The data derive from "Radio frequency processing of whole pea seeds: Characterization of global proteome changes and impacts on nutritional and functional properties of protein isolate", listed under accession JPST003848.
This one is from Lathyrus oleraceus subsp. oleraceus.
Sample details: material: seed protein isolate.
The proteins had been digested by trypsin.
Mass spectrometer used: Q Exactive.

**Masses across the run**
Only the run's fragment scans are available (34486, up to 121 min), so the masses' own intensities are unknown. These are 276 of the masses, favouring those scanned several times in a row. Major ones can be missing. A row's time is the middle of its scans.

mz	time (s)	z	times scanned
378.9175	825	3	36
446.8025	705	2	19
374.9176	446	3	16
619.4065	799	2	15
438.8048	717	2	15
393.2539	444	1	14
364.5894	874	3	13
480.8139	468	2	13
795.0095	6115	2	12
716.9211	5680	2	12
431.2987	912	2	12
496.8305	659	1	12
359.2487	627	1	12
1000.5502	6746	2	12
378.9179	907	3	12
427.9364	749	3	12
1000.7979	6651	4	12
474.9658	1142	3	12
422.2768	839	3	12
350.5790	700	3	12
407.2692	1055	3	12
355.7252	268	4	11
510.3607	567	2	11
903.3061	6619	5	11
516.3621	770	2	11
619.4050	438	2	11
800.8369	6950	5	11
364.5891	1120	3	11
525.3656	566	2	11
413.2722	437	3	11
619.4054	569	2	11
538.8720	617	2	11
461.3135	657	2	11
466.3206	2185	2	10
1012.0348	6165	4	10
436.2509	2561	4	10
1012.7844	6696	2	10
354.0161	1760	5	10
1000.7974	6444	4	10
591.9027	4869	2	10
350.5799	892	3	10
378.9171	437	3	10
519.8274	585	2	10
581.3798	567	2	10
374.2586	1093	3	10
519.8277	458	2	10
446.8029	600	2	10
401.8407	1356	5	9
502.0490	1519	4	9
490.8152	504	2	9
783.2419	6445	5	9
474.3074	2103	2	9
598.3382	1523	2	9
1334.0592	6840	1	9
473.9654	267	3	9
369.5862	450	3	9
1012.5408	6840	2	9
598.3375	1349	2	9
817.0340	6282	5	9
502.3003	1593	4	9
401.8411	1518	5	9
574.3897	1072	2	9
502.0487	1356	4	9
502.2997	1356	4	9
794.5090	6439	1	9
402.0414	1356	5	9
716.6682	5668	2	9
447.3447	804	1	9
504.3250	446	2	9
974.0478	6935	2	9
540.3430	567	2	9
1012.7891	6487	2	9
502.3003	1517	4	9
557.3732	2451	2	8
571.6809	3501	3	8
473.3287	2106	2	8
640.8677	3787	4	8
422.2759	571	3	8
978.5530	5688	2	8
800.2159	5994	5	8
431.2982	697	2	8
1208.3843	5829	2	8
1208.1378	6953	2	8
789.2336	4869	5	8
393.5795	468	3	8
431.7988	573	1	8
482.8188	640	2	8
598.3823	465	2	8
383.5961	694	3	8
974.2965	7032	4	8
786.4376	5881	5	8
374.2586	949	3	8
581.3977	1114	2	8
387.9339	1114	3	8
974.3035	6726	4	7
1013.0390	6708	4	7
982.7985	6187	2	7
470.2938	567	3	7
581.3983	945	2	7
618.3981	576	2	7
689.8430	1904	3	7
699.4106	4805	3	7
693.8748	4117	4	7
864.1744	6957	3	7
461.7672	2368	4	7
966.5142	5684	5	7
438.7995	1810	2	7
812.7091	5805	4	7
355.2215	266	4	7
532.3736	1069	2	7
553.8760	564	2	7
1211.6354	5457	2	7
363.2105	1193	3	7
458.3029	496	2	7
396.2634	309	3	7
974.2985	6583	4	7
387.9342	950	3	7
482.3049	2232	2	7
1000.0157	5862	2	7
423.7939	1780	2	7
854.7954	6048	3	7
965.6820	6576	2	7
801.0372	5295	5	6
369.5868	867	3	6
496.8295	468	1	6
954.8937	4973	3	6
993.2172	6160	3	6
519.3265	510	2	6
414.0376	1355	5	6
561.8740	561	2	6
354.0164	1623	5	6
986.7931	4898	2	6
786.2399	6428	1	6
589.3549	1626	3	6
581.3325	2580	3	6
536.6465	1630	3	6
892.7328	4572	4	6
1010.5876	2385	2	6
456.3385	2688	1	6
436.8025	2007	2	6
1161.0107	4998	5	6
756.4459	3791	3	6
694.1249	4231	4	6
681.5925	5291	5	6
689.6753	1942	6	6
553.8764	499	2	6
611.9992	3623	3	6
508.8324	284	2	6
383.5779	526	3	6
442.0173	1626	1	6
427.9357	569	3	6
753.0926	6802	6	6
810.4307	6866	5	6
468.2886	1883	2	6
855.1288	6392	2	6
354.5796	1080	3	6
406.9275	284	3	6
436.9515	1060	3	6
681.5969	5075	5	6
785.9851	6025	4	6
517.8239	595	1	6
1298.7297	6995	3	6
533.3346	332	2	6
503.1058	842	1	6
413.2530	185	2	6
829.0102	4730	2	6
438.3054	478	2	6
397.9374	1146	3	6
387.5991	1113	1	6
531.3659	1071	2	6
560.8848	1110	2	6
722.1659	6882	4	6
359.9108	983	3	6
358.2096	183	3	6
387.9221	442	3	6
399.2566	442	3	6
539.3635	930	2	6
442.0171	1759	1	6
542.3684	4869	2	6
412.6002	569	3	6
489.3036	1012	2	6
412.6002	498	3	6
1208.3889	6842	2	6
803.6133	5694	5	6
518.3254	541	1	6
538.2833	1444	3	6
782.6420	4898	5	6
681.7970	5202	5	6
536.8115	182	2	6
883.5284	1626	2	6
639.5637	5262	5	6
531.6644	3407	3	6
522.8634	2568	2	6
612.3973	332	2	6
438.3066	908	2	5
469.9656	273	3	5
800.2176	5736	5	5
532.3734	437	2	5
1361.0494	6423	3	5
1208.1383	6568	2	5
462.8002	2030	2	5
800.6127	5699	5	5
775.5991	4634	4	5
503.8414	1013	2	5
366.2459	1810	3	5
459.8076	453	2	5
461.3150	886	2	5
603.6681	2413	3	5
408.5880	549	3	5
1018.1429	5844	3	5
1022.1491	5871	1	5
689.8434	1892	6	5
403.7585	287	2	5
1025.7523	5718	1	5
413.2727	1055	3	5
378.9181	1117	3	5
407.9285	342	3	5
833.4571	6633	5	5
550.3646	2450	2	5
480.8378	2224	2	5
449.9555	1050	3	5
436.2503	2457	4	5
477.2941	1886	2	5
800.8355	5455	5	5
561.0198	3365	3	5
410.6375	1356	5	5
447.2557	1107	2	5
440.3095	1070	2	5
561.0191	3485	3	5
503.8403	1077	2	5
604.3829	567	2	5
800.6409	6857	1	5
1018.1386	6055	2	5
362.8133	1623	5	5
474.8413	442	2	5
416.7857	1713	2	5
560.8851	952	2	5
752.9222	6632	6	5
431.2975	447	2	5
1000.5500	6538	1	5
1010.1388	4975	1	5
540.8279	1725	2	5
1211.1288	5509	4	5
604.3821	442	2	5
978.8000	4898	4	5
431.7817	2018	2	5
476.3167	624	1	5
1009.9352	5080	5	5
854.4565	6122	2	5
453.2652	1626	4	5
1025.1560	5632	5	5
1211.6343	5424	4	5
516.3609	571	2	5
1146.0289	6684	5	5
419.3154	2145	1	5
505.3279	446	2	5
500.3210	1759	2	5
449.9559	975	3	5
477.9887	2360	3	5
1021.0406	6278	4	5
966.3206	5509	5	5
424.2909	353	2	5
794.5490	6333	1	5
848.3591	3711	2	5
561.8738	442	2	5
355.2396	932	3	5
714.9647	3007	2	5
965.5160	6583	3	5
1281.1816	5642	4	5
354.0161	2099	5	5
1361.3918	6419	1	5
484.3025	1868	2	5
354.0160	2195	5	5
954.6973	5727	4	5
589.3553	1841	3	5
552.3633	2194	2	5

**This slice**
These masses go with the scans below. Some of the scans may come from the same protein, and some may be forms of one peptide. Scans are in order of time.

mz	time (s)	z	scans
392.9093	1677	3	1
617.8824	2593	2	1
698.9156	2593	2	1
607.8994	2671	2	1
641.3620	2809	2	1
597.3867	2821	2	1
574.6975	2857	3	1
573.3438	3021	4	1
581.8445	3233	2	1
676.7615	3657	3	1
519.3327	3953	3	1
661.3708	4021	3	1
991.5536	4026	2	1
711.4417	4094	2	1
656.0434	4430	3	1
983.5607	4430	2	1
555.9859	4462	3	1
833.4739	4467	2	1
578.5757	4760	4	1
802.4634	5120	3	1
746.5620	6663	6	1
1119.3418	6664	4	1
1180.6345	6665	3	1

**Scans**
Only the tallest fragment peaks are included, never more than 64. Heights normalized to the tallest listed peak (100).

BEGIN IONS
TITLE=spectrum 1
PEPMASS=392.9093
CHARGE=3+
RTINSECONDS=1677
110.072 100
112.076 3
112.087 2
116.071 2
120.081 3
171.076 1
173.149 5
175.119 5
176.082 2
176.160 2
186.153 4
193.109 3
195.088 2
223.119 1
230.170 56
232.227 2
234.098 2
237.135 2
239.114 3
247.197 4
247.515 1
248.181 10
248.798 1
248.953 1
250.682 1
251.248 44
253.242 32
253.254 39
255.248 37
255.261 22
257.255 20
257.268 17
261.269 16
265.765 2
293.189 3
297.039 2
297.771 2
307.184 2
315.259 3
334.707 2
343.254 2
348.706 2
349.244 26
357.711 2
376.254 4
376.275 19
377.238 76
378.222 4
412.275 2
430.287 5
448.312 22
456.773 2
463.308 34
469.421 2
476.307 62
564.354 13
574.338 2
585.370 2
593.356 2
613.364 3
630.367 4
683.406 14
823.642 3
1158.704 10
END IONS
Assigned peaks: none
Proposed sequence: not identified

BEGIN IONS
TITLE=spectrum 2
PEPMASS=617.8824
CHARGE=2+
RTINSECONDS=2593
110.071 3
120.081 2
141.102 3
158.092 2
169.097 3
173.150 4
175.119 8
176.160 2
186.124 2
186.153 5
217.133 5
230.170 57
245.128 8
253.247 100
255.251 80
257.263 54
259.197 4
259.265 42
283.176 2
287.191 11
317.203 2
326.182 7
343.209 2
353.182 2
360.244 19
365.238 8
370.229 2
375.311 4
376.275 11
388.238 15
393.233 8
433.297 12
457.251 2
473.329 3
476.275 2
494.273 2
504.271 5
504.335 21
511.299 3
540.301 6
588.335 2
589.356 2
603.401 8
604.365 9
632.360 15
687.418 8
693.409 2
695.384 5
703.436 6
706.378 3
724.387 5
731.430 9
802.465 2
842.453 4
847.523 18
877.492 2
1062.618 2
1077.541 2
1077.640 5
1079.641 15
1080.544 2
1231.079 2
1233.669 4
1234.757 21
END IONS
Assigned peaks: 376.275: y1 | 433.297: y2 | 504.335: y3 | 603.401: y4 | 847.523: y6 | 287.191: b1 | 388.238: b2 | 632.360: b4 | 731.430: b5 | 802.465: b6 | 370.229: b2-H2O | 259.197: a1 | 360.244: a2 | 604.365: a4 | 703.436: a5 | 1234.757: p | 120.081: imm(F) | 230.170: whole tag
Proposed sequence: [TMT6plex]-GTPFVAGK[TMT6plex], secure

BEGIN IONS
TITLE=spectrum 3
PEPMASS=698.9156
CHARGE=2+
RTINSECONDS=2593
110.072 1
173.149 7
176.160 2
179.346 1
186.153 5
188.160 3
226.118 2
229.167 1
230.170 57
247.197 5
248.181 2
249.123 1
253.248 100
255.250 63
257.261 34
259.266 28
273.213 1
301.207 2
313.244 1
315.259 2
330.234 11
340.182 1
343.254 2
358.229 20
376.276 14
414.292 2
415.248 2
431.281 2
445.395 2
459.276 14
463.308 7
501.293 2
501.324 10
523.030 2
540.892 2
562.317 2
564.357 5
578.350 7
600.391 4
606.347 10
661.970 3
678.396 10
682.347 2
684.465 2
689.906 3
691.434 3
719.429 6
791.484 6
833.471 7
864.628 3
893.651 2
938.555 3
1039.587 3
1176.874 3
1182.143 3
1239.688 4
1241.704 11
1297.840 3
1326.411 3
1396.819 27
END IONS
Assigned peaks: 376.276: y1 | 463.308: y2 | 564.357: y3 | 678.396: y4 | 791.484: y5 | 938.555: y6 | 358.229: b1 | 459.276: b2 | 606.347: b3 | 719.429: b4 | 833.471: b5 | 330.234: a1 | 431.281: a2 | 578.350: a3 | 691.434: a4 | 689.906: p-H2O²⁺ | 1396.819: p | 230.170: whole tag
Proposed sequence: [TMT6plex]-QTFLNTSK[TMT6plex], secure

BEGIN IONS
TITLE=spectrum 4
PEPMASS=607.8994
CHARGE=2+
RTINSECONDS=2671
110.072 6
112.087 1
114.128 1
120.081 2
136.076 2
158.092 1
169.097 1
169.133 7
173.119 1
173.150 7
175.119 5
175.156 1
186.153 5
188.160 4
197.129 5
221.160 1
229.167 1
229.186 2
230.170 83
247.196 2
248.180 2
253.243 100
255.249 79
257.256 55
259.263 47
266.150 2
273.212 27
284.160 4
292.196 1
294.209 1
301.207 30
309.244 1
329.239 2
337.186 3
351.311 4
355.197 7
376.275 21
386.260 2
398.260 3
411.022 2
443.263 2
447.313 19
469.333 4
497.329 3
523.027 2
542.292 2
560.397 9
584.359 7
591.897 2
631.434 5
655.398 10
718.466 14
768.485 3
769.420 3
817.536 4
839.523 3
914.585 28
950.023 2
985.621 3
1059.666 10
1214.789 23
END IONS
Assigned peaks: 376.275: y1 | 447.313: y2 | 560.397: y3 | 631.434: y4 | 718.466: y5 | 817.536: y6 | 914.585: y7 | 301.207: b1 | 398.260: b2 | 497.329: b3 | 584.359: b4 | 655.398: b5 | 768.485: b6 | 839.523: b7 | 273.212: a1 | 469.333: a3 | 1214.789: p | 266.150: int(PVS-H2O) | 284.160: int(PVS) | 355.197: int(PVSA) | 230.170: whole tag
Proposed sequence: [TMT6plex]-APVSALAK[TMT6plex], secure

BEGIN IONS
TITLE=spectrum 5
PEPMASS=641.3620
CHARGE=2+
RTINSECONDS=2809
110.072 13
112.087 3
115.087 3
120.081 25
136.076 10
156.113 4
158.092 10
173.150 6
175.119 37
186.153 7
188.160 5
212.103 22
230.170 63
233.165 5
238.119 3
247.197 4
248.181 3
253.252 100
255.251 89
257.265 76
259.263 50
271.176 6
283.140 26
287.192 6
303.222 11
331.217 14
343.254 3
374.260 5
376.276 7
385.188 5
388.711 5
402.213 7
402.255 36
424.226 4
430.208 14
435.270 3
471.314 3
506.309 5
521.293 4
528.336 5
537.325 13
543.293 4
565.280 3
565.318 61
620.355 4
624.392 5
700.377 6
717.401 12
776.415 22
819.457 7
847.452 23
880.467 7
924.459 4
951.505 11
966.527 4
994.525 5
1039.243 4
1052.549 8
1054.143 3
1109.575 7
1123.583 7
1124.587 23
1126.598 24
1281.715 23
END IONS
Assigned peaks: 175.119: y1 | 435.270: y3 | 506.309: y4 | 620.355: y5 | 717.401: y6 | 880.467: y7 | 951.505: y8 | 331.217: b1 | 402.255: b2 | 565.318: b3 | 776.415: b5 | 847.452: b6 | 994.525: b7 | 158.092: y1-NH3 | 271.176: y2-NH3 | 700.377: y6-NH3 | 303.222: a1 | 374.260: a2 | 537.325: a3 | 819.457: a6 | 966.527: a7 | 1281.715: p | 283.140: int(PNA) | 430.208: int(PNAF) | 543.293: int(PNAFI) | 112.087: imm(R-NH3) | 120.081: imm(F) | 136.076: imm(Y) | 230.170: whole tag
Proposed sequence: [TMT6plex]-TAYPNAFIR, secure

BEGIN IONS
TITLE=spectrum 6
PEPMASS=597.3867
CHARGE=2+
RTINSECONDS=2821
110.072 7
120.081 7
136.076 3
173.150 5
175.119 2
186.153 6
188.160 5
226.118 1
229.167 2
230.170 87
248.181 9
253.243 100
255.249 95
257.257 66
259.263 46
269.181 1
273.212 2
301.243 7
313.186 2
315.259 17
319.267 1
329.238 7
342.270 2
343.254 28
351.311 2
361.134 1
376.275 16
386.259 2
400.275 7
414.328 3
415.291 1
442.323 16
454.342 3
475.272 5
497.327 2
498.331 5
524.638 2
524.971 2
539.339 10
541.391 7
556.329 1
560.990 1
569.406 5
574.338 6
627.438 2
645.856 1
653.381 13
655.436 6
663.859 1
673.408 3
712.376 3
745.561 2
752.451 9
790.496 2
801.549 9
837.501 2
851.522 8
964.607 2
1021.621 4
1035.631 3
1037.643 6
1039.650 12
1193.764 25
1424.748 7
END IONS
Assigned peaks: none
Proposed sequence: unknown

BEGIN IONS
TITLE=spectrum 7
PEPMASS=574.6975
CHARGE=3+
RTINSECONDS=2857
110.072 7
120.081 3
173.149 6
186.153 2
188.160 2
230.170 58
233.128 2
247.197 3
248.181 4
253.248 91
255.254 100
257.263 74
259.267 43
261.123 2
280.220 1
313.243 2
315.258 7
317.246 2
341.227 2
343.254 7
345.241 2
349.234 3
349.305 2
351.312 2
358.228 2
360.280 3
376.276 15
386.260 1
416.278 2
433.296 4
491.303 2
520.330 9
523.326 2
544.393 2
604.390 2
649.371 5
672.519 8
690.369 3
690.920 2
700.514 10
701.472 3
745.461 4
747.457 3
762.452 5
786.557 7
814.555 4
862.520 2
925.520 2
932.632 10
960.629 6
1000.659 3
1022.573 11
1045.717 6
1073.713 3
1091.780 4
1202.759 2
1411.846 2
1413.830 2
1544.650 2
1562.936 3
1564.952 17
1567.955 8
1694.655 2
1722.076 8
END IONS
Assigned peaks: 376.276: y1 | 433.296: y2 | 520.330: y3 | 649.371: y4 | 762.452: y5 | 925.520: y6 | 1022.573: y7 | 343.254: b1 | 700.514: b2 | 960.629: b4 | 1073.713: b5 | 1202.759: b6 | 315.258: a1 | 672.519: a2 | 932.632: a4 | 1045.717: a5 | 1722.076: p | 230.170: whole tag
Proposed sequence: [TMT6plex]-LK[TMT6plex]PYLESGK[TMT6plex], secure

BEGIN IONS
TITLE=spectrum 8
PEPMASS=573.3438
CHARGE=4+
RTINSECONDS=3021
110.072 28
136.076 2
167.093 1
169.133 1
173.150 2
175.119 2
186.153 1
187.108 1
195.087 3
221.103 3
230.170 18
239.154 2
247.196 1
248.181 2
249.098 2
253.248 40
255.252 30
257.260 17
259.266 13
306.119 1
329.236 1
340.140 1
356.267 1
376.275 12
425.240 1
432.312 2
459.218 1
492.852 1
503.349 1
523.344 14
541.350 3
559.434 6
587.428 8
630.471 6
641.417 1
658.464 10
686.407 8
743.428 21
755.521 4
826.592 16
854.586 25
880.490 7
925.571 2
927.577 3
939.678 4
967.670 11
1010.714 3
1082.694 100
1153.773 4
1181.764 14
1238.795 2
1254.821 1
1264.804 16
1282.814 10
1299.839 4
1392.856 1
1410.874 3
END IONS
Assigned peaks: 376.275: y1 | 523.344: y2 | 686.407: y3 | 743.428: y4 | 880.490: y5 | 587.428: b1 | 658.464: b2 | 755.521: b3 | 854.586: b4 | 967.670: b5 | 1082.694: b6 | 1181.764: b7 | 1282.814: b8 | 1410.874: b9 | 1264.804: b8-H2O | 1392.856: b9-H2O | 559.434: a1 | 630.471: a2 | 826.592: a4 | 939.678: a5 | 1153.773: a7 | 1254.821: a8 | 167.093: int(HG-CO) | 195.087: int(HG) | 425.240: int(PVID) | 110.072: imm(H) | 136.076: imm(Y) | 230.170: whole tag
Proposed sequence: [TMT6plex]-K[TMT6plex]APVIDVTQHGYFK[TMT6plex], secure

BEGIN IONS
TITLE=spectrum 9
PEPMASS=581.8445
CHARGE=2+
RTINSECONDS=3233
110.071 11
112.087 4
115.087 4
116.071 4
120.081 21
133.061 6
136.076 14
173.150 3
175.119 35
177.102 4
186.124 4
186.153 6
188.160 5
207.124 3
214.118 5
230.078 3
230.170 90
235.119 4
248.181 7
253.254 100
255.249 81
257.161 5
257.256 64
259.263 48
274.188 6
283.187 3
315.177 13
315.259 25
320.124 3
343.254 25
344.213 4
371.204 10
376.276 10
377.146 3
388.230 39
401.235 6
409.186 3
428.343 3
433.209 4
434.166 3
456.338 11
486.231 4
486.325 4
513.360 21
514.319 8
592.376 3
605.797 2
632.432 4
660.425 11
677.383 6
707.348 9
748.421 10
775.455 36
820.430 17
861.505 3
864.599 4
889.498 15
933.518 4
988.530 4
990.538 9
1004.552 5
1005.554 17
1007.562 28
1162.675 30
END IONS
Assigned peaks: 175.119: y1 | 274.188: y2 | 388.230: y3 | 707.348: y6 | 820.430: y7 | 343.254: b1 | 456.338: b2 | 513.360: b3 | 660.425: b4 | 775.455: b5 | 889.498: b6 | 257.161: y2-NH3 | 371.204: y3-NH3 | 486.231: y4-NH3 | 315.259: a1 | 428.343: a2 | 632.432: a4 | 861.505: a6 | 1162.675: p | 320.124: int(GFD) | 377.146: int(FDN) | 433.209: int(IGFD) | 434.166: int(GFDN) | 112.087: imm(R-NH3) | 120.081: imm(F) | 230.170: whole tag
Proposed sequence: [TMT6plex]-IIGFDNVR, secure

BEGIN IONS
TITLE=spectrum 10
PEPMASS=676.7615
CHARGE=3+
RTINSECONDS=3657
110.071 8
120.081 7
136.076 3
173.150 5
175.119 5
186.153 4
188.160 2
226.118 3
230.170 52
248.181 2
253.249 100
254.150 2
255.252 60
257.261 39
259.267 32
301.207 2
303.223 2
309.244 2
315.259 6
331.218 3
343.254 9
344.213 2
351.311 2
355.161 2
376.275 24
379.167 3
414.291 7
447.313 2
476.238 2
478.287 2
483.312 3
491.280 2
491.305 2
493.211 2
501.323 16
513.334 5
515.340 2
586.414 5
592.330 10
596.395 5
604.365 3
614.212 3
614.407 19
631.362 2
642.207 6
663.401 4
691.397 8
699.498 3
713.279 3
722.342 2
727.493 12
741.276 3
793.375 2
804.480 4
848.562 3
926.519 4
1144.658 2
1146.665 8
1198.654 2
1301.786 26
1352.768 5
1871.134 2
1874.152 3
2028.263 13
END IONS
Assigned peaks: 376.275: y1 | 491.305: y2 | 848.562: y3 | 1301.786: y7 | 343.254: b1 | 414.291: b2 | 501.323: b3 | 614.407: b4 | 727.493: b5 | 483.312: b3-H2O | 596.395: b4-H2O | 315.259: a1 | 586.414: a4 | 699.498: a5 | 2028.263: p | 355.161: int(PQE) | 926.519: int(PQEVK[TMT6plex]D) | 230.170: whole tag
Proposed sequence: [TMT6plex]-LASLIPQEVK[TMT6plex]DK[TMT6plex], secure

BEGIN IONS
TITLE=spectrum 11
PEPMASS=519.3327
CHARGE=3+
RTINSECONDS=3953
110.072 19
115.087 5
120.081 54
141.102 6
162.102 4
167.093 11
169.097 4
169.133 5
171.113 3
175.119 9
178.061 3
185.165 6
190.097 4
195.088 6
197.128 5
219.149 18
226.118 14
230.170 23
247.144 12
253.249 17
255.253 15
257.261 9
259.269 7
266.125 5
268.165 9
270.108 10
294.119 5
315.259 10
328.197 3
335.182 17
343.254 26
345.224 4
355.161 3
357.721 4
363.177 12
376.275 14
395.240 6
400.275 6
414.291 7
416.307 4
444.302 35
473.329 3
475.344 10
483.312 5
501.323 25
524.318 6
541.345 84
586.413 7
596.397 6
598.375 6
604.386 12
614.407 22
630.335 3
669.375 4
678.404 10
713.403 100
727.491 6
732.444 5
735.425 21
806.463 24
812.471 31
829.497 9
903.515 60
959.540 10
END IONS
Compared with scan 10, this peptide measures about 472.29 Da lighter. Shared peaks include that scan's b1, b2, b3, b4, b5 and y1. Shifted by that mass: that scan's y7 to 829.497 (y5 here).
Assigned peaks: 376.275: y1 | 475.344: y2 | 604.386: y3 | 732.444: y4 | 829.497: y5 | 343.254: b1 | 414.291: b2 | 501.323: b3 | 614.407: b4 | 727.491: b5 | 357.721: y4-H2O²⁺ | 812.471: y5-NH3 | 483.312: b3-H2O | 596.397: b4-H2O | 315.259: a1 | 473.329: a3 | 586.413: a4 | 355.161: int(PQE) | 230.170: whole tag
Proposed sequence: [TMT6plex]-LASLIPQEVK[TMT6plex], secure
Likely also present: [TMT6plex]-LTPGDVFVIPAGHPVAVR (4+, m/z 519.31): 175.119: y1 | 345.224: y3 | 444.302: b2 | 541.345: y5 | 598.375: b4 | 678.404: y6 | 713.403: b5 | 735.425: y7 | 806.463: y8 | 903.515: y9 | 959.540: b7

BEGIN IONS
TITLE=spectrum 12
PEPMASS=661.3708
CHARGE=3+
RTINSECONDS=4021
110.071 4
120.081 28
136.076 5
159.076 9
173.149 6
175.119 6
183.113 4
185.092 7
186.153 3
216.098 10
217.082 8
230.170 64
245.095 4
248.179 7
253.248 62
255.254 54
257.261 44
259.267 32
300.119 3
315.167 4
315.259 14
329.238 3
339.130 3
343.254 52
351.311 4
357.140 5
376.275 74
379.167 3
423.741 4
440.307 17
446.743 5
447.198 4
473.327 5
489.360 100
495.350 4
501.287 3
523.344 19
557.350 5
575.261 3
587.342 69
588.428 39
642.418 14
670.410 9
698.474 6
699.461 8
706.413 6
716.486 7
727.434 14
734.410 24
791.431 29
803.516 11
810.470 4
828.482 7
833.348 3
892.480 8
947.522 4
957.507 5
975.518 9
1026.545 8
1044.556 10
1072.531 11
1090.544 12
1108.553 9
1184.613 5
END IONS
Assigned peaks: 376.275: y1 | 489.360: y2 | 588.428: y3 | 716.486: y4 | 803.516: y5 | 343.254: b1 | 440.307: b2 | 587.342: b3 | 734.410: b4 | 791.431: b5 | 892.480: b6 | 1108.553: b8 | 698.474: y4-H2O | 699.461: y4-NH3 | 523.344: b3-CH4SO | 670.410: b4-CH4SO | 727.434: b5-CH4SO | 828.482: b6-CH4SO | 975.518: b7-H2O | 1044.556: b8-CH4SO | 1090.544: b8-H2O | 315.259: a1 | 706.413: a4 | 159.076: int(GT) | 216.098: int(SQ) | 217.082: int(TD) | 245.095: int(PM[Oxidation]) | 315.167: int(SQV) | 120.081: imm(F) | 230.170: whole tag
Proposed sequence: [TMT6plex]-LPM[Oxidation]FGTTDASQVLK[TMT6plex], secure

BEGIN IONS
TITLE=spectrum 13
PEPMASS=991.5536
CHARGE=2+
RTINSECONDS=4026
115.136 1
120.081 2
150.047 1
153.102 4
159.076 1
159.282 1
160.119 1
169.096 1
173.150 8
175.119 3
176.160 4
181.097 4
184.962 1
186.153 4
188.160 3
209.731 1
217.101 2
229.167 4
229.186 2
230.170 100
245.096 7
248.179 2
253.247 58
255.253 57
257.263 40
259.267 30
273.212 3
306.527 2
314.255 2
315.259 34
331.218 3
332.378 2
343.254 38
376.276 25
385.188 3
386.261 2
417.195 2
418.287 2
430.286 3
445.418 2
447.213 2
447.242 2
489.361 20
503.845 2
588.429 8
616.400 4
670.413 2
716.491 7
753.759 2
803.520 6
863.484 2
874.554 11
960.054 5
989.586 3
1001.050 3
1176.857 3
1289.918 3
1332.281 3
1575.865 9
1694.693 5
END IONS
Same neutral mass as scan 12, at another charge and at about the same time. Shared peaks include scan 12's b1, y1, y2, y3, y4 and y5.
Assigned peaks: 376.276: y1 | 489.361: y2 | 588.429: y3 | 716.491: y4 | 803.520: y5 | 874.554: y6 | 989.586: y7 | 343.254: b1 | 1575.865: y13-CH4SO | 670.413: b4-CH4SO | 315.259: a1 | 120.081: imm(F) | 230.170: whole tag
Proposed sequence: [TMT6plex]-LPM[Oxidation]FGTTDASQVLK[TMT6plex], secure

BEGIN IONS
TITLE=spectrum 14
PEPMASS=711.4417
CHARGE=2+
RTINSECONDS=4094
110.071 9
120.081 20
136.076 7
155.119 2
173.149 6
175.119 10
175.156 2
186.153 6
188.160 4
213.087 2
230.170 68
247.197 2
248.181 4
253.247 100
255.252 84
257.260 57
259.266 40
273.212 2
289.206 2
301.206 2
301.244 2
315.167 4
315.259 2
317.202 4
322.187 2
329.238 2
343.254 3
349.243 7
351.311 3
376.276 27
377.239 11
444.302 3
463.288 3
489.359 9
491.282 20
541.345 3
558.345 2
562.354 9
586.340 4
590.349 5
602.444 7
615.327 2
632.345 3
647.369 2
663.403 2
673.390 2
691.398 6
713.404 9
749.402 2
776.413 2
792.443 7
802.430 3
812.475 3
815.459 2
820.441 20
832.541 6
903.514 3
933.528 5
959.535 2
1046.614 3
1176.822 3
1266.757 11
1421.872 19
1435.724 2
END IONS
Assigned peaks: 376.276: y1 | 489.359: y2 | 602.444: y3 | 832.541: y5 | 377.239: b1 | 491.282: b2 | 590.349: b3 | 691.398: b4 | 820.441: b5 | 933.528: b6 | 1046.614: b7 | 673.390: b4-H2O | 802.430: b5-H2O | 349.243: a1 | 463.288: a2 | 562.354: a3 | 663.403: a4 | 792.443: a5 | 1421.872: p | 315.167: int(NVT) | 120.081: imm(F) | 230.170: whole tag
Proposed sequence: [TMT6plex]-FNVTEILK[TMT6plex], secure

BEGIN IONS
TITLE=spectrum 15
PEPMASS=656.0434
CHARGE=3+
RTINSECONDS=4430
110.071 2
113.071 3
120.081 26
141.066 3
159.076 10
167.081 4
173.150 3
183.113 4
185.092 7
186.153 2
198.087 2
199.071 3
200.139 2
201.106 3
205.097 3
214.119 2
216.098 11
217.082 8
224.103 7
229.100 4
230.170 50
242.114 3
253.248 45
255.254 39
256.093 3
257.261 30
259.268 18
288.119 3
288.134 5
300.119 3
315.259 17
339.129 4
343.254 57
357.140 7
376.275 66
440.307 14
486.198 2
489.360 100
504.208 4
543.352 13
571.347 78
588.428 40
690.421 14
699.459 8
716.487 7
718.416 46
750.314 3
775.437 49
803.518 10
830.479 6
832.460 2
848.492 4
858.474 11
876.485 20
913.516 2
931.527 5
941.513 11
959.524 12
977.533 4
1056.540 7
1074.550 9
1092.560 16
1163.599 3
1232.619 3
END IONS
Against scan 12, this peptide measures about 15.98 Da lighter. The peaks in common include that scan's b1, b2, y1, y2, y3, y4 and y5. Moved by the same mass: that scan's b3 to 571.347, b4 to 718.416, b5 to 775.437, b6 to 876.485, b8 to 1092.560.
Assigned peaks: 376.275: y1 | 489.360: y2 | 588.428: y3 | 716.487: y4 | 803.518: y5 | 343.254: b1 | 440.307: b2 | 571.347: b3 | 718.416: b4 | 775.437: b5 | 876.485: b6 | 977.533: b7 | 1092.560: b8 | 1163.599: b9 | 699.459: y4-NH3 | 858.474: b6-H2O | 959.524: b7-H2O | 1074.550: b8-H2O | 1232.619: b10-H2O | 315.259: a1 | 543.352: a3 | 690.421: a4 | 848.492: a6 | 141.066: int(GT-H2O) | 159.076: int(GT) | 198.087: int(SQ-H2O) | 199.071: int(TD-H2O) | 201.106: int(PM-CO) | 205.097: int(FG) | 216.098: int(SQ) | 217.082: int(TD) | 229.100: int(PM) | 288.119: int(TDA) | 120.081: imm(F) | 230.170: whole tag
Proposed sequence: [TMT6plex]-LPMFGTTDASQVLK[TMT6plex], secure

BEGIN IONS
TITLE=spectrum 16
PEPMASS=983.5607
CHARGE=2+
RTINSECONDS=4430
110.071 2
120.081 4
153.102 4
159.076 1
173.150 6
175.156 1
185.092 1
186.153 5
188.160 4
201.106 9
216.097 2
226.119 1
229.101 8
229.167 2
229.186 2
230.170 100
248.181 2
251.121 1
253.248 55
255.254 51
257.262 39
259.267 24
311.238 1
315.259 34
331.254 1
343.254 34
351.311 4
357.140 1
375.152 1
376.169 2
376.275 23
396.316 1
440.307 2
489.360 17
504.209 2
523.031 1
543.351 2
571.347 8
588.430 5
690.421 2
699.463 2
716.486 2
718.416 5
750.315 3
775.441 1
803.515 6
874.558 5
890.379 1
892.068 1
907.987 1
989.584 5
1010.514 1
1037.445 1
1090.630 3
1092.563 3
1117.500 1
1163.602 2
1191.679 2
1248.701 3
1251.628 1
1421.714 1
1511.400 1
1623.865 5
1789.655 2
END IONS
Same neutral mass as scan 15, at another charge and at about the same time. Shared peaks include that scan's b5, b8, b9, y1, y2, y3, y4 and y5.
Assigned peaks: 376.275: y1 | 489.360: y2 | 588.430: y3 | 716.486: y4 | 803.515: y5 | 874.558: y6 | 989.584: y7 | 1090.630: y8 | 1191.679: y9 | 1248.701: y10 | 1623.865: y13 | 343.254: b1 | 440.307: b2 | 571.347: b3 | 718.416: b4 | 775.441: b5 | 1092.563: b8 | 1163.602: b9 | 699.463: y4-NH3 | 315.259: a1 | 543.351: a3 | 690.421: a4 | 375.152: int(GTTD) | 376.169: int(PMF) | 120.081: imm(F) | 230.170: whole tag
Proposed sequence: [TMT6plex]-LPMFGTTDASQVLK[TMT6plex], secure

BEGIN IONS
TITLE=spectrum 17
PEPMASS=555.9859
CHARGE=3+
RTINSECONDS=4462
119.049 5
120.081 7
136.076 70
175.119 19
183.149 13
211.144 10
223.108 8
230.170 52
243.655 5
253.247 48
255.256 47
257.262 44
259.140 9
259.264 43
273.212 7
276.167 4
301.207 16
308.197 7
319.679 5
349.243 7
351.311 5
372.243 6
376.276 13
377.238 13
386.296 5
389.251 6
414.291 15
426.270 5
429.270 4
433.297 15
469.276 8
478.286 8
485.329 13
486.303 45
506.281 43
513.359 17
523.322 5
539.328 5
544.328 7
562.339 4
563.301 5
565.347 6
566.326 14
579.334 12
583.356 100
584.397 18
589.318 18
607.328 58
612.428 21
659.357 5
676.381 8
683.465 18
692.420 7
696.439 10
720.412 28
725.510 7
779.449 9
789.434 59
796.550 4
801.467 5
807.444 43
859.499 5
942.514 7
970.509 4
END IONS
Assigned peaks: 175.119: y1 | 276.167: y2 | 389.251: y3 | 486.303: y4 | 243.655: y4²⁺ | 583.356: y5 | 696.439: y6 | 859.499: y7 | 377.238: b1 | 506.281: b2 | 607.328: b3 | 720.412: b4 | 807.444: b5 | 970.509: b6 | 259.140: y2-NH3 | 469.276: y4-NH3 | 565.347: y5-H2O | 566.326: y5-NH3 | 589.318: b3-H2O | 789.434: b5-H2O | 349.243: a1 | 478.286: a2 | 579.334: a3 | 692.420: a4 | 779.449: a5 | 942.514: a6 | 183.149: int(LP-CO) | 211.144: int(LP) | 308.197: int(LPP) | 120.081: imm(F) | 136.076: imm(Y) | 230.170: whole tag
Proposed sequence: [TMT6plex]-FETLSYLPPLTR, secure

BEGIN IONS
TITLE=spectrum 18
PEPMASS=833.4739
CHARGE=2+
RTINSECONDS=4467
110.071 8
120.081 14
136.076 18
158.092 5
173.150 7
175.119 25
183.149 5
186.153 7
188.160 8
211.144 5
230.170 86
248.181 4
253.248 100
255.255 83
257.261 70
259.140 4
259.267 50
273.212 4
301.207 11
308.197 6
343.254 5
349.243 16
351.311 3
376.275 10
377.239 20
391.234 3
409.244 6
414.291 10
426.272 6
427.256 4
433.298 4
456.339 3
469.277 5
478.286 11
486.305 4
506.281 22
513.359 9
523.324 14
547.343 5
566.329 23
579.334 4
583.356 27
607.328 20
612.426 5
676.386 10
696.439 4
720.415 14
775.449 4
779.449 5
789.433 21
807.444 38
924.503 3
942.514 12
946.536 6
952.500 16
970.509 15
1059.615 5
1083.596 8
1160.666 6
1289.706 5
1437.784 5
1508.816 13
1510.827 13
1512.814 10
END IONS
The same neutral mass as scan 17, in a different charge state and at about the same time. Recurring here: scan 17's b3, b4, b5, b6, y1, y4, y5 and y6.
Assigned peaks: 175.119: y1 | 486.305: y4 | 583.356: y5 | 696.439: y6 | 946.536: y8 | 1059.615: y9 | 1160.666: y10 | 1289.706: y11 | 377.239: b1 | 506.281: b2 | 607.328: b3 | 720.415: b4 | 807.444: b5 | 970.509: b6 | 1083.596: b7 | 158.092: y1-NH3 | 259.140: y2-NH3 | 469.277: y4-NH3 | 566.329: y5-NH3 | 789.433: b5-H2O | 952.500: b6-H2O | 349.243: a1 | 478.286: a2 | 579.334: a3 | 779.449: a5 | 942.514: a6 | 308.197: int(LPP) | 409.244: int(PPLT) | 120.081: imm(F) | 136.076: imm(Y) | 230.170: whole tag
Proposed sequence: [TMT6plex]-FETLSYLPPLTR, secure

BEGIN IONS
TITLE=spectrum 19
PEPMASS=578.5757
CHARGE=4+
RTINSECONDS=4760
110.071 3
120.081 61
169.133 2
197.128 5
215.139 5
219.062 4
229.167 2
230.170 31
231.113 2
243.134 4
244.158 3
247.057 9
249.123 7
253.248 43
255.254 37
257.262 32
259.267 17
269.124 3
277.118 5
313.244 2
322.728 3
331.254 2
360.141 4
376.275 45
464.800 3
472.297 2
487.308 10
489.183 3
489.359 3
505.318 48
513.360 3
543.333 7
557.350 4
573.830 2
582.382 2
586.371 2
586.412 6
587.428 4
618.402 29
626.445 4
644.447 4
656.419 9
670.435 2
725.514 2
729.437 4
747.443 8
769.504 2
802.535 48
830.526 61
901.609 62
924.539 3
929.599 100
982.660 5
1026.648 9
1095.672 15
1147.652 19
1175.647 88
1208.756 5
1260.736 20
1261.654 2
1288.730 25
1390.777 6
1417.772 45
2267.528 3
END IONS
Assigned peaks: 376.275: y1 | 505.318: y2 | 618.402: y3 | 747.443: y4 | 587.428: b1 | 644.447: b2 | 322.728: b2²⁺ | 830.526: b3 | 929.599: b4 | 1026.648: b5 | 1175.647: b6 | 1288.730: b7 | 1417.772: b8 | 487.308: y2-H2O | 244.158: y2-H2O²⁺ | 729.437: y4-H2O | 802.535: a3 | 1147.652: a6 | 1260.736: a7 | 169.133: int(VP-CO) | 197.128: int(VP) | 215.139: int(LE-CO) | 219.062: int(PC[+45.9877]-CO) | 243.134: int(LE) | 247.057: int(PC[+45.9877]) | 249.123: int(EF-CO) | 277.118: int(EF) | 360.141: int(PC[+45.9877]L) | 489.183: int(PC[+45.9877]LE) | 120.081: imm(F) | 230.170: whole tag
Proposed sequence: [+229.1629]-K[+229.1629]GWVPC[+45.9877]LEFELEK[+229.1629], probable

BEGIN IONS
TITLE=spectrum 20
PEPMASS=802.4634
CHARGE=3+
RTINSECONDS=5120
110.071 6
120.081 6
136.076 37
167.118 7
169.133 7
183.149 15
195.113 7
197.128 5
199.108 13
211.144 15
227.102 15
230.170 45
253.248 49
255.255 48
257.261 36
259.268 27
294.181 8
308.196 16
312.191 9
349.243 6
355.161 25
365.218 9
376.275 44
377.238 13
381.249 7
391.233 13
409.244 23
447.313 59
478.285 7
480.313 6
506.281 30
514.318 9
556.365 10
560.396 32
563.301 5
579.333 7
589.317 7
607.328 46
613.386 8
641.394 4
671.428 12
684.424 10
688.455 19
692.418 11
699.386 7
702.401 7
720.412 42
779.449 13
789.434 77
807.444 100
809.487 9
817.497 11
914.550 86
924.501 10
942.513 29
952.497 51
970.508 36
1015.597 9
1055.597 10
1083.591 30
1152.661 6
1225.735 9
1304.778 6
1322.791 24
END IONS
Assigned peaks: 376.275: y1 | 447.313: y2 | 560.396: y3 | 688.455: y4 | 817.497: y5 | 914.550: y6 | 1015.597: y7 | 1225.735: y9 | 1322.791: y10 | 377.238: b1 | 506.281: b2 | 607.328: b3 | 720.412: b4 | 807.444: b5 | 970.508: b6 | 1083.591: b7 | 671.428: y4-NH3 | 1304.778: y10-H2O | 589.317: b3-H2O | 702.401: b4-H2O | 789.434: b5-H2O | 952.497: b6-H2O | 349.243: a1 | 478.285: a2 | 579.333: a3 | 692.418: a4 | 779.449: a5 | 942.513: a6 | 1055.597: a7 | 167.118: int(PP-CO) | 183.149: int(LP-CO) | 195.113: int(PP) | 199.108: int(TP) | 211.144: int(LP) | 227.102: int(PE) | 294.181: int(PLT-H2O) | 308.196: int(LPP) | 312.191: int(PLT) | 355.161: int(PEQ) | 409.244: int(PPLT) | 120.081: imm(F) | 136.076: imm(Y) | 230.170: whole tag
Proposed sequence: [TMT6plex]-FETLSYLPPLTPEQLAK[TMT6plex], secure

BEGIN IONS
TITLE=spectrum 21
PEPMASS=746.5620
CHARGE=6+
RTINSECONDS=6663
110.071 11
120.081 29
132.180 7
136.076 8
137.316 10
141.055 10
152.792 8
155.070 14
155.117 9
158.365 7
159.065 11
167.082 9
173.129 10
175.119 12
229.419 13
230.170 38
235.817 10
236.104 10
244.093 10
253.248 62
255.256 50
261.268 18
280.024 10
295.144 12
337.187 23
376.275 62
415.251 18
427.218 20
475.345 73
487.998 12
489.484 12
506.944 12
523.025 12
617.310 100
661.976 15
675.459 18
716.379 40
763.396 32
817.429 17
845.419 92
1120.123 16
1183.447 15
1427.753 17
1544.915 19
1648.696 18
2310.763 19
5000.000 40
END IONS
Assigned peaks: 376.275: y1 | 475.345: y2 | 675.459: y4 | 415.251: b2 | 617.310: b4 | 716.379: b5 | 845.419: b6 | 817.429: a6 | 337.187: int(PPAA) | 427.218: int(PSIE) | 120.081: imm(F) | 230.170: whole tag
Proposed sequence: [TMT6plex]-ANSDVEPPAAPSIEPSSSVLENEESISQFFIQVASLVK[TMT6plex], uncertain

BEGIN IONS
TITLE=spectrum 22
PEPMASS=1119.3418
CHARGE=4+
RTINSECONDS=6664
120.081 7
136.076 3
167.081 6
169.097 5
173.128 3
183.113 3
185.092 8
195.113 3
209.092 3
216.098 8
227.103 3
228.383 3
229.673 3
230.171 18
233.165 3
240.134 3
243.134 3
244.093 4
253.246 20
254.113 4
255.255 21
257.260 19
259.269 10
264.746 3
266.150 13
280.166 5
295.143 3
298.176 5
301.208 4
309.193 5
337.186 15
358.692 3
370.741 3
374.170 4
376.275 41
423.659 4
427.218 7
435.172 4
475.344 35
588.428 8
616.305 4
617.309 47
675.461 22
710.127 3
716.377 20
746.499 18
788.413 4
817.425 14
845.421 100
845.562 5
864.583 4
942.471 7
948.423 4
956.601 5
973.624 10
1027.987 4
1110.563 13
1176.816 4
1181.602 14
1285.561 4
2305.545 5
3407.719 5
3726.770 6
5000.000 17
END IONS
Assigned peaks: 376.275: y1 | 475.344: y2 | 588.428: y3 | 675.461: y4 | 746.499: y5 | 845.562: y6 | 973.624: y7 | 301.208: b1 | 617.309: b4 | 716.377: b5 | 845.421: b6 | 942.471: b7 | 1110.563: b9 | 1181.602: b10 | 956.601: y7-NH3 | 817.425: a6 | 167.081: int(PS-H2O) | 169.097: int(PA) | 185.092: int(PS) | 195.113: int(PP) | 209.092: int(EP-H2O) | 216.098: int(SQ) | 227.103: int(EP) | 240.134: int(PAA) | 243.134: int(IE) | 244.093: int(EN) | 266.150: int(PPA) | 280.166: int(PSI-H2O) | 295.143: int(FF) | 298.176: int(PSI) | 337.186: int(PPAA) | 427.218: int(PSIE) | 120.081: imm(F) | 230.171: whole tag
Proposed sequence: [TMT6plex]-ANSDVEPPAAPSIEPSSSVLENEESISQFFIQVASLVK[TMT6plex], probable

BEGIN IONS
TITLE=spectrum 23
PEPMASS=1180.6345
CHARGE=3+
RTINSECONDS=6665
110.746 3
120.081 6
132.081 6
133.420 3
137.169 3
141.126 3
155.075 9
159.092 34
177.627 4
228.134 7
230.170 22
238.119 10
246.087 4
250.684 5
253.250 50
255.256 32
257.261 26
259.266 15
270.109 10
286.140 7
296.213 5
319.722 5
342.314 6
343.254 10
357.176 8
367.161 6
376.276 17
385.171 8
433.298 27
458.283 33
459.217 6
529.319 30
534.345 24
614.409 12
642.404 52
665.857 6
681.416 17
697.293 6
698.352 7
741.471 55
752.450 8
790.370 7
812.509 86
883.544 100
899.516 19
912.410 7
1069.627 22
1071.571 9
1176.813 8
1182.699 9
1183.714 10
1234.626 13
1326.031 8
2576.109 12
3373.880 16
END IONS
Assigned peaks: 376.276: y1 | 433.298: y2 | 534.345: y3 | 681.416: y4 | 752.450: y5 | 899.516: y6 | 1071.571: y8 | 1234.626: y9 | 343.254: b1 | 458.283: b2 | 529.319: b3 | 642.404: b4 | 741.471: b5 | 812.509: b6 | 883.544: b7 | 1069.627: b8 | 1182.699: b9 | 614.409: a4 | 228.134: int(GVA) | 286.140: int(VAD) | 385.171: int(PGTE) | 120.081: imm(F) | 159.092: imm(W) | 230.170: whole tag
Proposed sequence: [TMT6plex]-IDALVAAWLPGTEGQGVADVLYGDFAFTGK[TMT6plex], secure

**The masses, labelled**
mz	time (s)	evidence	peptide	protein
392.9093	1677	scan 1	unknown	-
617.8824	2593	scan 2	[TMT6plex]-GTPFVAGK[TMT6plex]	beta-glucosidase (A0A9D5AD22)
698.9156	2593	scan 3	[TMT6plex]-QTFLNTSK[TMT6plex]	Ras- protein RABH1b (A0A9D5ATB4)
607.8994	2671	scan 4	[TMT6plex]-APVSALAK[TMT6plex]	Ras- protein RABH1b (A0A9D5ATB4)
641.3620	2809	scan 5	[TMT6plex]-TAYPNAFIR	a variant or close relative of RBCS.3A
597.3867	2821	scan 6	unknown	-
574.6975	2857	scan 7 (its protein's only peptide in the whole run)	[TMT6plex]-LK[TMT6plex]PYLESGK[TMT6plex]	Enoyl reductase (ER) domain-containing protein (A0A9D4XZV7) (rests on one peptide)
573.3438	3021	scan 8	[TMT6plex]-K[TMT6plex]APVIDVTQHGYFK[TMT6plex]	60S ribosomal protein L27a-3 (A0A9D4WSY8)
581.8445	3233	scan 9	[TMT6plex]-IIGFDNVR	RBCS.3A (or a close relative)
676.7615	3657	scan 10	[TMT6plex]-LASLIPQEVK[TMT6plex]DK[TMT6plex]	60S ribosomal protein L27a-3 (A0A9D4WSY8)
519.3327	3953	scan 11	[TMT6plex]-LASLIPQEVK[TMT6plex]	60S ribosomal protein L27a-3 (A0A9D4WSY8)
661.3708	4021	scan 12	[TMT6plex]-LPM[Oxidation]FGTTDASQVLK[TMT6plex]	RBCS.3A (or a close relative)
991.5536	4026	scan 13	[TMT6plex]-LPM[Oxidation]FGTTDASQVLK[TMT6plex]	RBCS.3A (or a close relative)
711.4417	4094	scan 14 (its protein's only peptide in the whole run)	[TMT6plex]-FNVTEILK[TMT6plex]	Alpha-glucosidase (A0A9D4YGY1) (rests on one peptide)
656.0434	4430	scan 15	[TMT6plex]-LPMFGTTDASQVLK[TMT6plex]	RBCS.3A (or a close relative)
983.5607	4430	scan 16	[TMT6plex]-LPMFGTTDASQVLK[TMT6plex]	RBCS.3A (or a close relative)
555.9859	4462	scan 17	[TMT6plex]-FETLSYLPPLTR	RBCS.3A (or a close relative)
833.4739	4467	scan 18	[TMT6plex]-FETLSYLPPLTR	RBCS.3A (or a close relative)
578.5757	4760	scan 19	[+229.1629]-K[+229.1629]GWVPC[+45.9877]LEFELEK[+229.1629]	RBCS.3A (or a close relative)
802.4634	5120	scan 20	[TMT6plex]-FETLSYLPPLTPEQLAK[TMT6plex]	a variant or close relative of RBCS.3A
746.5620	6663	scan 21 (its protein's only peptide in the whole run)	[TMT6plex]-ANSDVEPPAAPSIEPSSSVLENEESISQFFIQVASLVK[TMT6plex] (uncertain)	Biotin carboxyl carrier protein of acetyl-CoA carboxylase (A0A9D5AZX0), if the peptide is right (rests on one peptide)
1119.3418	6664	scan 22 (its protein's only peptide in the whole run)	[TMT6plex]-ANSDVEPPAAPSIEPSSSVLENEESISQFFIQVASLVK[TMT6plex]	Biotin carboxyl carrier protein of acetyl-CoA carboxylase (A0A9D5AZX0) (rests on one peptide)
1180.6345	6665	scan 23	[TMT6plex]-IDALVAAWLPGTEGQGVADVLYGDFAFTGK[TMT6plex]	beta-glucosidase (A0A9D5AD22)

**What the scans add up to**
- Scans 2 and 23: 2 peptides of beta-glucosidase (KIW84_053220, A0A9D5AD22). These scans cover residues 214-221 and 560-589 of its 627 residues.
- Scans 3 and 4: 2 peptides of Ras- protein RABH1b (KIW84_042379, A0A9D5ATB4). These scans cover residues 2-9 and 95-102 of its 206 residues.
- Scans 5, 9, 12, 13, 15, 16, 17, 18, 19 and 20: 6 peptides of Ribulose bisphosphate carboxylase small subunit, chloroplastic 3 (RBCS.3A, P07689) or of its close relatives.
- Scans 8, 10 and 11: 3 peptides of 60S ribosomal protein L27a-3 (KIW84_053421, A0A9D4WSY8). These scans cover residues 89-100 and 106-119 of its 158 residues.